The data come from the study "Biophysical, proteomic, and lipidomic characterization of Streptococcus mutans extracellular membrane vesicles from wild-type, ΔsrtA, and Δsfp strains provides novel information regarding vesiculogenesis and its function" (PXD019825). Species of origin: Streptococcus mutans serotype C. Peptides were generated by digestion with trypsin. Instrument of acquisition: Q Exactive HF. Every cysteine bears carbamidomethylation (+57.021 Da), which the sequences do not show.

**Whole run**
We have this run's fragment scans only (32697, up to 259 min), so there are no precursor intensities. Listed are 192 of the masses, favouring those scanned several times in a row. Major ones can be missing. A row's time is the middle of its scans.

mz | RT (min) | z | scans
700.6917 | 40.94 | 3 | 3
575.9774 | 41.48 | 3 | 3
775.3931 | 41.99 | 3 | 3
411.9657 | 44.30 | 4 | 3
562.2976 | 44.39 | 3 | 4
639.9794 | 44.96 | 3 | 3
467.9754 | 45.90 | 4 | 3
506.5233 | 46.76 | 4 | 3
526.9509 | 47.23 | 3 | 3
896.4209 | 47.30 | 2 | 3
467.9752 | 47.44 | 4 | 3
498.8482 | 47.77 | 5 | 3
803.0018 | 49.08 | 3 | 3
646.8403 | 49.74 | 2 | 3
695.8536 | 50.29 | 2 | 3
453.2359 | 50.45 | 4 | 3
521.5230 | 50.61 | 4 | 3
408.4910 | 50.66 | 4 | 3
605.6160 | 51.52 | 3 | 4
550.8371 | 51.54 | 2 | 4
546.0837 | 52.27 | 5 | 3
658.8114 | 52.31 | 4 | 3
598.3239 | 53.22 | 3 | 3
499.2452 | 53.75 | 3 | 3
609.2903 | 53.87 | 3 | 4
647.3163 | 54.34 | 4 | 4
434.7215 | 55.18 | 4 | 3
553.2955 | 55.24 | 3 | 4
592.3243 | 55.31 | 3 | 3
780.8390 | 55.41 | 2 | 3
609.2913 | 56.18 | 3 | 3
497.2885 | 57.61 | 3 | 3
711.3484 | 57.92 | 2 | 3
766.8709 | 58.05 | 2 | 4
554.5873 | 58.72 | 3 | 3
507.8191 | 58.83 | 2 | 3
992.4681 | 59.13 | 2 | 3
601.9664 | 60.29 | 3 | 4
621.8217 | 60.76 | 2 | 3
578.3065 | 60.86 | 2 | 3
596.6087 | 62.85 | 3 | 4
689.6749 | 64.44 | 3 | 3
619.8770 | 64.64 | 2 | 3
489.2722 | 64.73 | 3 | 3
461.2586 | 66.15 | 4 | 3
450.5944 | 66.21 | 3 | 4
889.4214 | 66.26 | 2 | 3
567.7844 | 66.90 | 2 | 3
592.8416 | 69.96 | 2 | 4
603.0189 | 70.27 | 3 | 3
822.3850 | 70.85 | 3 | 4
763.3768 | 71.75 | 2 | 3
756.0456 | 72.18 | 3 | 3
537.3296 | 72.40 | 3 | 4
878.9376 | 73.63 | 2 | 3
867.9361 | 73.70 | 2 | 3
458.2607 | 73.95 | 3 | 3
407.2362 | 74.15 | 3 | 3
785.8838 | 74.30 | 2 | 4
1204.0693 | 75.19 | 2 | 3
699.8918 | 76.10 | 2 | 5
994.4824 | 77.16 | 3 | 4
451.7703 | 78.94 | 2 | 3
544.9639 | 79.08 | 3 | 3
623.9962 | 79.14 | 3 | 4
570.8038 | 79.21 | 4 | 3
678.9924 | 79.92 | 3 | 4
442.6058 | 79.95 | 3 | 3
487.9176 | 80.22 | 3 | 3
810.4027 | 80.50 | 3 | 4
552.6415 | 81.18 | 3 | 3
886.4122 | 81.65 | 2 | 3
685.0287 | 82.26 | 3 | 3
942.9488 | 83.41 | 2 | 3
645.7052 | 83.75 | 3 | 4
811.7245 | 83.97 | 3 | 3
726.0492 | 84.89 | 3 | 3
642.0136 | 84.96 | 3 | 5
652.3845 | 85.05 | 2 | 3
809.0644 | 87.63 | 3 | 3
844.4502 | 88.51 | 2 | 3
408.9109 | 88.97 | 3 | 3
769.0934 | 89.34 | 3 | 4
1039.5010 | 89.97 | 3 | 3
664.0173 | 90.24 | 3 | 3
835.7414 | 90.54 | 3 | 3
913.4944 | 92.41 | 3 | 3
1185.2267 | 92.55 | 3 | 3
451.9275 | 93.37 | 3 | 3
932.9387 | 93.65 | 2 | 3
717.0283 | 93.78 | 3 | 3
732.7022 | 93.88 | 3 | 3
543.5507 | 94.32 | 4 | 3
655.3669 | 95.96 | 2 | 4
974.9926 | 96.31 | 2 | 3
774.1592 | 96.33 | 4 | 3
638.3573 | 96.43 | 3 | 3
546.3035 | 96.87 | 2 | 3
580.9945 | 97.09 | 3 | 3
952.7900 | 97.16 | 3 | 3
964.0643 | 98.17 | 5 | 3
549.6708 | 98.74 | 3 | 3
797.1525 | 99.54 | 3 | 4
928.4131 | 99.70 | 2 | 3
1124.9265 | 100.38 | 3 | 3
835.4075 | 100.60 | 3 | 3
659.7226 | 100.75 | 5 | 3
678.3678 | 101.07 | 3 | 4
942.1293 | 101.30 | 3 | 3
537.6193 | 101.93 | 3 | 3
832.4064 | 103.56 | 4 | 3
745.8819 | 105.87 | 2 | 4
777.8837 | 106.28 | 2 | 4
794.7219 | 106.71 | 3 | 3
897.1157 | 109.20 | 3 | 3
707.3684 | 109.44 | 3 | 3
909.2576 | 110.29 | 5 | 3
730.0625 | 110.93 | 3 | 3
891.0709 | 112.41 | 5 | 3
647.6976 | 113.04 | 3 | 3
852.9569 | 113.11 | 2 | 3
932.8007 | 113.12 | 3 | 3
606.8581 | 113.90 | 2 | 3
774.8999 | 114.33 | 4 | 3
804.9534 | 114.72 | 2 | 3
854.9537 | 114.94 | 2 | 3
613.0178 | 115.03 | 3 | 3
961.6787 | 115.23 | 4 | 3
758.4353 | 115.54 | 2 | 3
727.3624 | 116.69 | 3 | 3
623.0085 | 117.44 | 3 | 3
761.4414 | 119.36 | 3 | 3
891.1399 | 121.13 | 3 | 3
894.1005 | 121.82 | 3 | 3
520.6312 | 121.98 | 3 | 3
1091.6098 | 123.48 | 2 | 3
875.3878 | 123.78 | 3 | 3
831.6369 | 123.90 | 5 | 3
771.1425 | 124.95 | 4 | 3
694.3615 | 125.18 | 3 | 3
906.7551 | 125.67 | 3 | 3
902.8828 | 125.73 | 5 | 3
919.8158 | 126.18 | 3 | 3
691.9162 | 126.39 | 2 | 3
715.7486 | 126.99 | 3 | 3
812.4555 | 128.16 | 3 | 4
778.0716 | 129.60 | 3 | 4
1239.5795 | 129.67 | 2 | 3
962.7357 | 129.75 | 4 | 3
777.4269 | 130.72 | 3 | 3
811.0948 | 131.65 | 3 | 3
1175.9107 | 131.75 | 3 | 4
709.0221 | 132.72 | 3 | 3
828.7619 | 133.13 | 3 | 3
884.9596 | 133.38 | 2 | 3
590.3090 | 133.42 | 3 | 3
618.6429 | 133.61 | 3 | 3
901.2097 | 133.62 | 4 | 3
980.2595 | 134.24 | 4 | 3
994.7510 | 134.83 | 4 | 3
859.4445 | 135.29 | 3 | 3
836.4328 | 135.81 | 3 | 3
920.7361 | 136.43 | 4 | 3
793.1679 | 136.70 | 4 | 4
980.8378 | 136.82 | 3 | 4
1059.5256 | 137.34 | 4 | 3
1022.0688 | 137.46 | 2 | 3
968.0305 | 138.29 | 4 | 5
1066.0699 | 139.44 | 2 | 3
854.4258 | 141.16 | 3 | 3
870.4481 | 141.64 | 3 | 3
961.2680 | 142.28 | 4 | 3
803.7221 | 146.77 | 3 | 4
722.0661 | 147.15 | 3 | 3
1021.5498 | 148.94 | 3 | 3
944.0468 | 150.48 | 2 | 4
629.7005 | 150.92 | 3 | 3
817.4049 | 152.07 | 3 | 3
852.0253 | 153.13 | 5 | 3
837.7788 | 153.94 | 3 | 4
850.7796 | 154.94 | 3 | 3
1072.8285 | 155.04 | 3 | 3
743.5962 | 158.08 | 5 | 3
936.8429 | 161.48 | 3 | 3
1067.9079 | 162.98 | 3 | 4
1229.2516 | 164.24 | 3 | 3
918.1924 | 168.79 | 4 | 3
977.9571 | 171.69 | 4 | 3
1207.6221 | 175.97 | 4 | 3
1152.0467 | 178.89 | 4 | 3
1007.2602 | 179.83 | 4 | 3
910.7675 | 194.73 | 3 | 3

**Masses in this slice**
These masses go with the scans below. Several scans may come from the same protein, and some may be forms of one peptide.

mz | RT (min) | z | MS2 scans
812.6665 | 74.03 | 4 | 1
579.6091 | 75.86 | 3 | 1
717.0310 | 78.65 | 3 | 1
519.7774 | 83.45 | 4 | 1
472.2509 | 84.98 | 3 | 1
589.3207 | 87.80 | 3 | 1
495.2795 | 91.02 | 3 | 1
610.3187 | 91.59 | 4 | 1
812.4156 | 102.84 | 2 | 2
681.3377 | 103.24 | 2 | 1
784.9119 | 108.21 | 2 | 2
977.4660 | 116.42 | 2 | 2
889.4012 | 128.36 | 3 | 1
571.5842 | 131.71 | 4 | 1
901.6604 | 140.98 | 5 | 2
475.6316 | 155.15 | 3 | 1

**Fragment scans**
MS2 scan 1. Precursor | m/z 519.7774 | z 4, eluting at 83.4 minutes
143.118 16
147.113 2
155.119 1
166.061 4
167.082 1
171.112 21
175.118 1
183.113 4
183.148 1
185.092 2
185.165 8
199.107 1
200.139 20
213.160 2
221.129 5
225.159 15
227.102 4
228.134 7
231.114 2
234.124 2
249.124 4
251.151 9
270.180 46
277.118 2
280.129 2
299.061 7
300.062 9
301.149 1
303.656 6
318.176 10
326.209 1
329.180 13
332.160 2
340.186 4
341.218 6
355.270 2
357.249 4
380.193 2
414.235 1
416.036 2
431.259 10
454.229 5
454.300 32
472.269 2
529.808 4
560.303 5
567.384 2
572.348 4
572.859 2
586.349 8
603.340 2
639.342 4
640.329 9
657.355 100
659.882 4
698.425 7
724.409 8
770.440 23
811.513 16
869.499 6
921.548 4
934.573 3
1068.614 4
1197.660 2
Annotation: b2 = 251.151, y2 = 280.129, b3 = 380.193, b8-H2O^2 = 472.269, b9^2 = 529.808, b10^2 = 586.349, b11^2 = 659.882, b12^2 = 724.409
Leading candidate: IHEKRPLSPLFEFTTFN
ID confidence: 0.90
Protein: Ribose-phosphate pyrophosphokinase 1 (prs1, Q8DWM2)

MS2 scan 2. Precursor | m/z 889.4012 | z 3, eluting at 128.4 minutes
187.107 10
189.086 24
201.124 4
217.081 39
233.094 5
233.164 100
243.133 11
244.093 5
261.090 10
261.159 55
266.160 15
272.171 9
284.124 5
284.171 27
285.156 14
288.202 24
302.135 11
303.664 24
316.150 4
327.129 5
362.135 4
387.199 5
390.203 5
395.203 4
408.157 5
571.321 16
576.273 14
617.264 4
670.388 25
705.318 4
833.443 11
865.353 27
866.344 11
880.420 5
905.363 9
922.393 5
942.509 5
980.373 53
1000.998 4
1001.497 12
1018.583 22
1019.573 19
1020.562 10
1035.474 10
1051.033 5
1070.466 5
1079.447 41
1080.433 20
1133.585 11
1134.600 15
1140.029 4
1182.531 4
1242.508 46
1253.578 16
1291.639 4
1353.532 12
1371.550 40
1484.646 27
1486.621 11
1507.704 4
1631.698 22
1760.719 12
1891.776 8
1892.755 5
Annotation: TM internal = 233.094, a2 = 233.164, LE internal = 243.133, NE internal = 244.093, ME internal = 261.090, b2 = 261.159, y2-H2O = 266.160, y2 = 284.171, LGN internal = 285.156, ETM internal = 362.135, EFL internal = 390.203, y3-H2O = 395.203, MEF internal = 408.157, y4 = 576.273, y5 = 705.318, y6 = 865.353, y7 = 980.373, b9 = 1035.474, y8 = 1079.447, b10 = 1182.531, y9 = 1242.508, y10-H2O = 1353.532, y10 = 1371.550, y11 = 1484.646, y12 = 1631.698, y13 = 1760.719, y14 = 1891.776
Leading candidate: LFLGNETMEFLEYVDCEYEHK
ID confidence: 0.99
Protein: Tyrosine recombinase XerS (xerS, O69155)

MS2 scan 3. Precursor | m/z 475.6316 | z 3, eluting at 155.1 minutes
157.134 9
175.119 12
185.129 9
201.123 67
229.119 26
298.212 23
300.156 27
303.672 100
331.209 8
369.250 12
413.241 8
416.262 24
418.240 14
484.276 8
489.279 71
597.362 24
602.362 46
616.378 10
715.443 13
Annotation: LA-CO internal = 157.134, y1 = 175.119, LA internal = 185.129, a2 = 201.123, b2 = 229.119, LAI internal = 298.212, b3 = 300.156, y3 = 331.209, AIIA internal = 369.250, b4 = 413.241, y4 = 418.240, y5 = 489.279, b6 = 597.362, y6 = 602.362, y7 = 715.443
Leading candidate: DLAIIALLLASGVR
ID confidence: 0.99
Protein: Tyrosine recombinase XerS (xerS, O69155)

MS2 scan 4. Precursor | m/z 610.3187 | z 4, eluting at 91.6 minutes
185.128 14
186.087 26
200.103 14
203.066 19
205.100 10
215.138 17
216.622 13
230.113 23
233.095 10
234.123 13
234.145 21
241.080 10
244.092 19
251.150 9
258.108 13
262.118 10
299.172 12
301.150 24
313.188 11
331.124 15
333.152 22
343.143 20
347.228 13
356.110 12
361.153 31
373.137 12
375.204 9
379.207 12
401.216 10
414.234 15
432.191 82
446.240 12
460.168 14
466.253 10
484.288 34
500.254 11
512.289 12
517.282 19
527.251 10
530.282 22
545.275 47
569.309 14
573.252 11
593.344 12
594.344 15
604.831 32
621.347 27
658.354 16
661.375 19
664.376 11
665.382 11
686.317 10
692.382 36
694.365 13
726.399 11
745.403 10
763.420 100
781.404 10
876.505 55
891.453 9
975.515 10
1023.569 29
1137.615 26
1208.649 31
Annotation: AI internal = 185.128, AN internal = 186.087, QA internal = 200.103, SD internal = 203.066, a2 = 205.100, TQ internal = 230.113, b2 = 233.095, NF-CO internal = 234.123, y2 = 234.145, DQ internal = 244.092, HL internal = 251.150, QE internal = 258.108, NF internal = 262.118, IAN internal = 299.172, TQA internal = 301.150, QAI internal = 313.188, SDQ internal = 331.124, b3-H2O = 343.143, y3 = 347.228, b3 = 361.153, DQE internal = 373.137, NFI internal = 375.204, TQAI internal = 414.234, b4 = 432.191, IANF internal = 446.240, SDQE internal = 460.168, y4 = 484.288, y9^2 = 512.289, a5 = 517.282, b5 = 545.275, y10^2 = 569.309, y11^2 = 604.831, y5 = 621.347, b6 = 658.354, y12^2 = 661.375, y6 = 692.382, y7 = 763.420, y14-NH3^2 = 781.404, y8 = 876.505, y9 = 1023.569, y10 = 1137.615, y11 = 1208.649
Leading candidate: MTQAILSDQEIANFIAAHHLSK
ID confidence: 0.99
Protein: Primosomal protein DnaI (dnaI, A0AAX1K212)

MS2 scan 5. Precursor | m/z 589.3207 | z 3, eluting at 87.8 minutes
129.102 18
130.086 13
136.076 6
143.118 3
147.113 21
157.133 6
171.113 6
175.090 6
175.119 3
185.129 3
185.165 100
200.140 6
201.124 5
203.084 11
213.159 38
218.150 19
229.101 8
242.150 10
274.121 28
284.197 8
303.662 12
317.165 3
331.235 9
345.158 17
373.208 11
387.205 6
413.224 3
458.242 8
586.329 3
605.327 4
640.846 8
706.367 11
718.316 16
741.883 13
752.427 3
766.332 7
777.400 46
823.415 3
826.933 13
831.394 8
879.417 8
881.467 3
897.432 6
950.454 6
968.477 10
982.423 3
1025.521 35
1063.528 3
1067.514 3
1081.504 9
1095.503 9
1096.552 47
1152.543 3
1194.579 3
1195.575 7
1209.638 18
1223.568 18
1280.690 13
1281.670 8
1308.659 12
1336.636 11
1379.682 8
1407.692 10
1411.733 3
Annotation: none
Leading candidate: unidentified

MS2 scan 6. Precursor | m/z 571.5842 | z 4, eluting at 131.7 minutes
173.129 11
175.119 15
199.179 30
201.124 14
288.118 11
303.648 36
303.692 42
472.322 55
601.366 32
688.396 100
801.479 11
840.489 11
Annotation: IS-CO internal = 173.129, y1 = 175.119, a2 = 199.179, IS internal = 201.124, SEA internal = 288.118, y4 = 472.322, y5 = 601.366, y6 = 688.396, y7 = 801.479, b7 = 840.489
Leading candidate: LIDKIEQISITDLISEAIIR
ID confidence: 0.90
Protein: Ribose-phosphate pyrophosphokinase 1 (prs1, Q8DWM2)

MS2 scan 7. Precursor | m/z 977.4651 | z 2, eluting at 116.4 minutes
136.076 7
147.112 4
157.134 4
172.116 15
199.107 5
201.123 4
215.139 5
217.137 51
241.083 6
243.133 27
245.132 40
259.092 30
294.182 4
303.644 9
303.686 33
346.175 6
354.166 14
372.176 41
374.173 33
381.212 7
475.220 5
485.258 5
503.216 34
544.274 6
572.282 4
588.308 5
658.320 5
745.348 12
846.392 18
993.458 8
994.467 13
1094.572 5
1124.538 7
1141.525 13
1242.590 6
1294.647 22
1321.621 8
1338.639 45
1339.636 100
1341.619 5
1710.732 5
Annotation: immonium Y = 136.076, y1 = 147.112, PT internal = 199.107, LE-CO internal = 215.139, a2 = 217.137, EE-H2O internal = 241.083, LE internal = 243.133, b2 = 245.132, EE internal = 259.092, y2 = 294.182, a3 = 346.175, LEE-H2O internal = 354.166, LEE internal = 372.176, b3 = 374.173, y3 = 381.212, a4 = 475.220, LEEL internal = 485.258, b4 = 503.216, y4 = 544.274, y5 = 658.320, y6 = 745.348, y7 = 846.392, y8 = 993.458, y11-NH3 = 1321.621, y11 = 1338.639
Leading candidate: MLEELPTFFTSNYSFK
ID confidence: 0.99
Protein: Primosomal protein DnaI (dnaI, A0AAX1K212)

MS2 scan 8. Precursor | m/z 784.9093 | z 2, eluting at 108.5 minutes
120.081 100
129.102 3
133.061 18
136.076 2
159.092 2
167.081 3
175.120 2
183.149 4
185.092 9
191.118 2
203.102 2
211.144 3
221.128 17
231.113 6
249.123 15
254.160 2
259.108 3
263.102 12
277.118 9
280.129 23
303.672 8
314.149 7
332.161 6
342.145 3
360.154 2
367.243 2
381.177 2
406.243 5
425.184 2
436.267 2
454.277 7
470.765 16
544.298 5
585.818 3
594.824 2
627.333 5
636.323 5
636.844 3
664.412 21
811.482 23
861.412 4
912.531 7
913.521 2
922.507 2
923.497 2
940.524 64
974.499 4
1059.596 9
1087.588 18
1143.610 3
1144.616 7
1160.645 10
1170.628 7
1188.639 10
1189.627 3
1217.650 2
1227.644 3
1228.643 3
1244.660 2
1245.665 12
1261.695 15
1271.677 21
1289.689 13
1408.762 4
Compared with scan 1, the neutral mass is about 507.28 Da lighter. Shared peaks include that scan's y2. Moved by the same mass, divided by the ion's charge: scan 1's b11^2 to 406.243 (b7^2 here), b12^2 to 470.765 (b8^2 here).
Annotation: immonium F = 120.081, y1 = 133.061, SP-H2O internal = 167.081, PL-CO internal = 183.149, SP internal = 185.092, TT internal = 203.102, PL internal = 211.144, FT-CO internal = 221.128, FT-H2O internal = 231.113, FT internal = 249.123, b2 = 254.160, FE-H2O internal = 259.108, y2-NH3 = 263.102, FE internal = 277.118, y2 = 280.129, b3 = 367.243, y3 = 381.177, b7^2 = 406.243, b4-H2O = 436.267, b4 = 454.277, b8^2 = 470.765, b9^2 = 544.298, b10-H2O^2 = 585.818, b10^2 = 594.824, b6 = 664.412, b7 = 811.482, a8 = 912.531, b8-H2O = 922.507, b8-NH3 = 923.497, b8 = 940.524, a9 = 1059.596, b9 = 1087.588, a10 = 1160.645, b10-H2O = 1170.628, b10 = 1188.639, a11 = 1261.695, b11-H2O = 1271.677, b11 = 1289.689
Leading candidate: RPLSPLFEFTTFN
ID confidence: 0.99
Protein: Ribose-phosphate pyrophosphokinase 1 (prs1, Q8DWM2)

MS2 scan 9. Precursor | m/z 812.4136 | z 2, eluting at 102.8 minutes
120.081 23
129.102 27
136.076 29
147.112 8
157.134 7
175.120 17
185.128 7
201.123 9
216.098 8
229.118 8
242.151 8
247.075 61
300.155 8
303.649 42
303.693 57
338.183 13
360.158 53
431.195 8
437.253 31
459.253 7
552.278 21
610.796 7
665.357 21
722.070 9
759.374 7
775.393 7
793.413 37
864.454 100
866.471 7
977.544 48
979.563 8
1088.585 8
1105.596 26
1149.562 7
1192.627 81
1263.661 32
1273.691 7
Annotation: none
Leading candidate: no reliable match

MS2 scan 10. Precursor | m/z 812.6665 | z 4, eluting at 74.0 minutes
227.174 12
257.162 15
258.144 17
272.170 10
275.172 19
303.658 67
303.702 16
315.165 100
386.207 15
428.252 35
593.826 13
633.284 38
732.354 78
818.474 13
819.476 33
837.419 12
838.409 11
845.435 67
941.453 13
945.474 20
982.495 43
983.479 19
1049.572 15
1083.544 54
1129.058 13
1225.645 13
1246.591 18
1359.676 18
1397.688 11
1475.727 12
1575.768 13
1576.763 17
Annotation: y2-H2O = 257.162, y2-NH3 = 258.144, y2 = 275.172, b3 = 315.165, y3-H2O = 386.207, b4 = 428.252, b11^2 = 593.826, y5 = 633.284, y6 = 732.354, y7 = 845.435, y8 = 982.495, b10 = 1049.572, y9 = 1083.544, y10 = 1246.591, y11 = 1359.676, y13 = 1575.768, y13 iso1 = 1576.763
Leading candidate: SQVLVSHQLGHASTQVTDLYTHIVNDEQK
ID confidence: 0.90
Protein: Tyrosine recombinase XerS (xerS, O69155)

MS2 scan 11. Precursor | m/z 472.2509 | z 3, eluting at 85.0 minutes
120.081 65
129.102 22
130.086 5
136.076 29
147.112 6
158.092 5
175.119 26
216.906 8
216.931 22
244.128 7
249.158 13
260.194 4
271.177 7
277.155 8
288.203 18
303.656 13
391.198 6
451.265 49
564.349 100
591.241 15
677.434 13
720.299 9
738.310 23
Annotation: immonium F = 120.081, immonium Y = 136.076, y1-NH3 = 158.092, y1 = 175.119, b2 = 244.128, LY-CO internal = 249.158, y2-NH3 = 271.177, LY internal = 277.155, y2 = 288.203, y3 = 451.265, y4 = 564.349, b5 = 591.241, y5 = 677.434, b6-H2O = 720.299, b6 = 738.310
Leading candidate: KDMESFILYLR
ID confidence: 0.99
Protein: Tyrosine recombinase XerS (xerS, O69155)

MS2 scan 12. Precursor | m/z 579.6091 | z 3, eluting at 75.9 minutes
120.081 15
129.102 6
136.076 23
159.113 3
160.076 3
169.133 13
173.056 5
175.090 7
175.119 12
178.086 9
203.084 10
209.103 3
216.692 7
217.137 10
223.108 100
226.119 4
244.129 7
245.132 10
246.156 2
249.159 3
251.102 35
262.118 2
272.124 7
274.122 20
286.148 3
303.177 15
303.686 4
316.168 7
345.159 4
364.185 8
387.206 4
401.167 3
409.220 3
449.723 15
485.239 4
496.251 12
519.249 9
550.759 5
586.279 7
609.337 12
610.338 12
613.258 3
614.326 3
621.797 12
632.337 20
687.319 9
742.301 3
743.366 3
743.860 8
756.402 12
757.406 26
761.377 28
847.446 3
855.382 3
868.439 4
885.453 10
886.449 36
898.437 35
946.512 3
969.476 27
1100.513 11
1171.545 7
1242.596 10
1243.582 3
Annotation: immonium Y = 136.076, MA-CO internal = 175.090, y1 = 175.119, MA internal = 203.084, AH internal = 209.103, LM-CO internal = 217.137, a2 = 223.108, LM internal = 245.132, b2 = 251.102, MAA internal = 274.122, y2-NH3 = 286.148, y2 = 303.177, LMA internal = 316.168, AAMA internal = 345.159, b3 = 364.185, LMAA internal = 387.206, y7^2 = 449.723, y8^2 = 485.239, y4 = 519.249, y9^2 = 550.759, y10^2 = 586.279, y5-H2O = 614.326, y11^2 = 621.797, y5 = 632.337, y12^2 = 687.319, y6-H2O = 743.366, y13^2 = 743.860, y6 = 761.377, y7 = 898.437, y8 = 969.476, y9 = 1100.513, y10 = 1171.545, y11 = 1242.596
Leading candidate: SYLMAAMAHELSEQR
ID confidence: 0.99
Protein: Primosomal protein DnaI (dnaI, A0AAX1K212)
Probable co-eluting peptide: DGVEFLSYAR/2 at m/z 578.79, with b2 = 173.056, y2 = 246.156, b3 = 272.124, b4 = 401.167, y3 = 409.220, y4 = 496.251, y5 = 609.337, y6 = 756.402

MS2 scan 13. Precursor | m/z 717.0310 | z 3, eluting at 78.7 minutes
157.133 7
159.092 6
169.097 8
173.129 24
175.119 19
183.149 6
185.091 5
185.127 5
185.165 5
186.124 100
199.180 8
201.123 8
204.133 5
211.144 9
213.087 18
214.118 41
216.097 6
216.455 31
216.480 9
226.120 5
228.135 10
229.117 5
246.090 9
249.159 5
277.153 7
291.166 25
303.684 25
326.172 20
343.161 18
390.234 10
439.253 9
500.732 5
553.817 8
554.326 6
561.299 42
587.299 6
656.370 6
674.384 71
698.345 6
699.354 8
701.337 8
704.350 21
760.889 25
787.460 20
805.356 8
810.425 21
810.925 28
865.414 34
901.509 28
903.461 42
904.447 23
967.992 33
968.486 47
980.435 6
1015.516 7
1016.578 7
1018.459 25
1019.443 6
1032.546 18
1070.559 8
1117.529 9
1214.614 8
Annotation: a2 = 186.124, EV-CO internal = 201.123, y2 = 204.133, b2 = 214.118, NT internal = 216.097, NI internal = 228.135, EV internal = 229.117, MN internal = 246.090, y3 = 291.166, y4 = 390.234, b9-H2O^2 = 500.732, y6 = 561.299, b5 = 587.299, y7-H2O = 656.370, y7 = 674.384, b6 = 701.337, y8 = 787.460, y9 = 901.509, y18^2 = 968.486, y10-NH3 = 1015.516, b9 = 1018.459, y10 = 1032.546, b10 = 1117.529
Leading candidate: NVNKMNTSEVMNIIGNVSGK
ID confidence: 0.99
Protein: Ribose-phosphate pyrophosphokinase 1 (prs1, Q8DWM2)

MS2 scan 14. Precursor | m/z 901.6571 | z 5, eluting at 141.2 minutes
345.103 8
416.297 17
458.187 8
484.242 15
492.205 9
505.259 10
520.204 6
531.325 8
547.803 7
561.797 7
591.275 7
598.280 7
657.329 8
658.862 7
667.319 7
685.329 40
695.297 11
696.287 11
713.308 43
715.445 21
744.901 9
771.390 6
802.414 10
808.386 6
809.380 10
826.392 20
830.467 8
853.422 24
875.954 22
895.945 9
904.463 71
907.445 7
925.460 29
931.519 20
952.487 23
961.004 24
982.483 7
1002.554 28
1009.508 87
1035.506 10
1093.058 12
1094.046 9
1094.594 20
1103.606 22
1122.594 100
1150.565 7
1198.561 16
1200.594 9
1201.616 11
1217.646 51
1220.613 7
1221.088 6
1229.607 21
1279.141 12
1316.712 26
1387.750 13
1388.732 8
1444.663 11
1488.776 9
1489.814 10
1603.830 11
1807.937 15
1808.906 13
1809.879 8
Annotation: DND internal = 345.103, y3 = 416.297, IDND internal = 458.187, PGTID internal = 484.242, b10^2 = 505.259, y4 = 531.325, b11^2 = 561.797, PGTIDN internal = 598.280, y12^2 = 658.862, b6-H2O = 667.319, b6 = 685.329, y6 = 715.445, y14^2 = 744.901, y15^2 = 802.414, y7 = 830.467, b8 = 853.422, y16^2 = 875.954, y17-NH3^2 = 895.945, y17^2 = 904.463, y8 = 931.519, b9 = 952.487, y18^2 = 961.004, y9 = 1002.554, b10 = 1009.508, y20^2 = 1093.058, b22-H2O^2 = 1094.046, a11 = 1094.594, y10 = 1103.606, b11 = 1122.594, y21^2 = 1150.565, y11 = 1217.646, y23-H2O^2 = 1220.613, y23-NH3^2 = 1221.088, y23^2 = 1229.607, y24^2 = 1279.141, y12 = 1316.712, y13 = 1387.750, y15 = 1603.830
Leading candidate: LTEHGFPAVGLPGTIDNDIVGTDYTIGFDTAVNTATDALDKIR
ID confidence: 0.90

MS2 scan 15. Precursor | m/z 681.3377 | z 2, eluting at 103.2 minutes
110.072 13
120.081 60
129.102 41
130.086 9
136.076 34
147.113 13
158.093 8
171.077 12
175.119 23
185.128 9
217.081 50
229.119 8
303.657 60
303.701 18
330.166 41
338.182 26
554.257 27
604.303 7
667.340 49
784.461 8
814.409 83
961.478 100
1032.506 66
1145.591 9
Annotation: immonium F = 120.081, immonium Y = 136.076, y1-NH3 = 158.093, y1 = 175.119, LA internal = 185.128, b2 = 217.081, DL internal = 229.119, b3 = 330.166, y2 = 338.182, y4 = 554.257, y5 = 667.340, y6 = 814.409, y7 = 961.478, y8 = 1032.506, y9 = 1145.591
Leading candidate: TDLAFFLSEYR
ID confidence: 0.99
Protein: Tyrosine recombinase XerS (xerS, O69155)

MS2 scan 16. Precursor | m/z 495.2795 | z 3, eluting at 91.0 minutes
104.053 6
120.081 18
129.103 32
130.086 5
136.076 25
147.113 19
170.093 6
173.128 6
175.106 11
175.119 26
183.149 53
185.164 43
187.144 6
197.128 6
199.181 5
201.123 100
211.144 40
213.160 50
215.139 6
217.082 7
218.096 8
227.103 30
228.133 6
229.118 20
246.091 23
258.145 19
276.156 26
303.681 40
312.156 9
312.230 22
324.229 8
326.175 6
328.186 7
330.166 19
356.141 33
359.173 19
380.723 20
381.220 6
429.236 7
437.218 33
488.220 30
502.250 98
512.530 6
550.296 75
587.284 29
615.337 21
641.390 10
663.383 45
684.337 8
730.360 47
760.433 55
Annotation: y1-H2O = 129.103, y1-NH3 = 130.086, y1 = 147.113, a2 = 185.164, b2 = 213.160, y2-H2O = 258.145, y2 = 276.156, LDT-H2O internal = 312.156, b3 = 312.230, VLD internal = 328.186, LDT internal = 330.166, VLDT internal = 429.236, y4 = 502.250, y5 = 615.337, b6 = 641.390, y6 = 730.360
Leading candidate: LVVLDTIDLPEEK
ID confidence: 0.99
Protein: Ribose-phosphate pyrophosphokinase 1 (prs1, Q8DWM2)

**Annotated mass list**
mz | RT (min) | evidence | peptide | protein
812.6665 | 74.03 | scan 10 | SQVLVSHQLGHASTQVTDLYTHIVNDEQK | xerS
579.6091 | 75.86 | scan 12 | SYLMAAMAHELSEQR | dnaI
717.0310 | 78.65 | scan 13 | NVNKMNTSEVMNIIGNVSGK | prs1
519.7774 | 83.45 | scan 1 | IHEKRPLSPLFEFTTFN | prs1
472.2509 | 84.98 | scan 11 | KDMESFILYLR | xerS
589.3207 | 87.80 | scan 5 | unknown | -
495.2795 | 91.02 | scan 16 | LVVLDTIDLPEEK | prs1
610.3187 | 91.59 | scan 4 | MTQAILSDQEIANFIAAHHLSK | dnaI
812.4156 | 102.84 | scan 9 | unknown | -
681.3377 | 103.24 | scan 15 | TDLAFFLSEYR | xerS
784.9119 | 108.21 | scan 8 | RPLSPLFEFTTFN | prs1
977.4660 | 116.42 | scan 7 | MLEELPTFFTSNYSFK | dnaI
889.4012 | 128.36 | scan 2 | LFLGNETMEFLEYVDCEYEHK | xerS
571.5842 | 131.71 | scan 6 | LIDKIEQISITDLISEAIIR | prs1
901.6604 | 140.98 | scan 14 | LTEHGFPAVGLPGTIDNDIVGTDYTIGFDTAVNTATDALDKIR | -
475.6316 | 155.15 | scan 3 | DLAIIALLLASGVR | xerS

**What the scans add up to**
- Scans 1, 6, 8, 13 and 16: 5 peptides of Ribose-phosphate pyrophosphokinase 1 (prs1, Q8DWM2). These scans cover residues 199-218 and 273-322 of its 322 residues.
- Scans 2, 3, 10, 11 and 15: 5 peptides of Tyrosine recombinase XerS (xerS, O69155). These scans cover residues 77-87, 161-181, 197-210, 267-277 and 322-350 of its 356 residues.
- Scans 4, 7 and 12: 3 peptides of Primosomal protein DnaI (dnaI, A0AAX1K212). These scans cover residues 21-42, 165-179 and 244-259 of its 299 residues.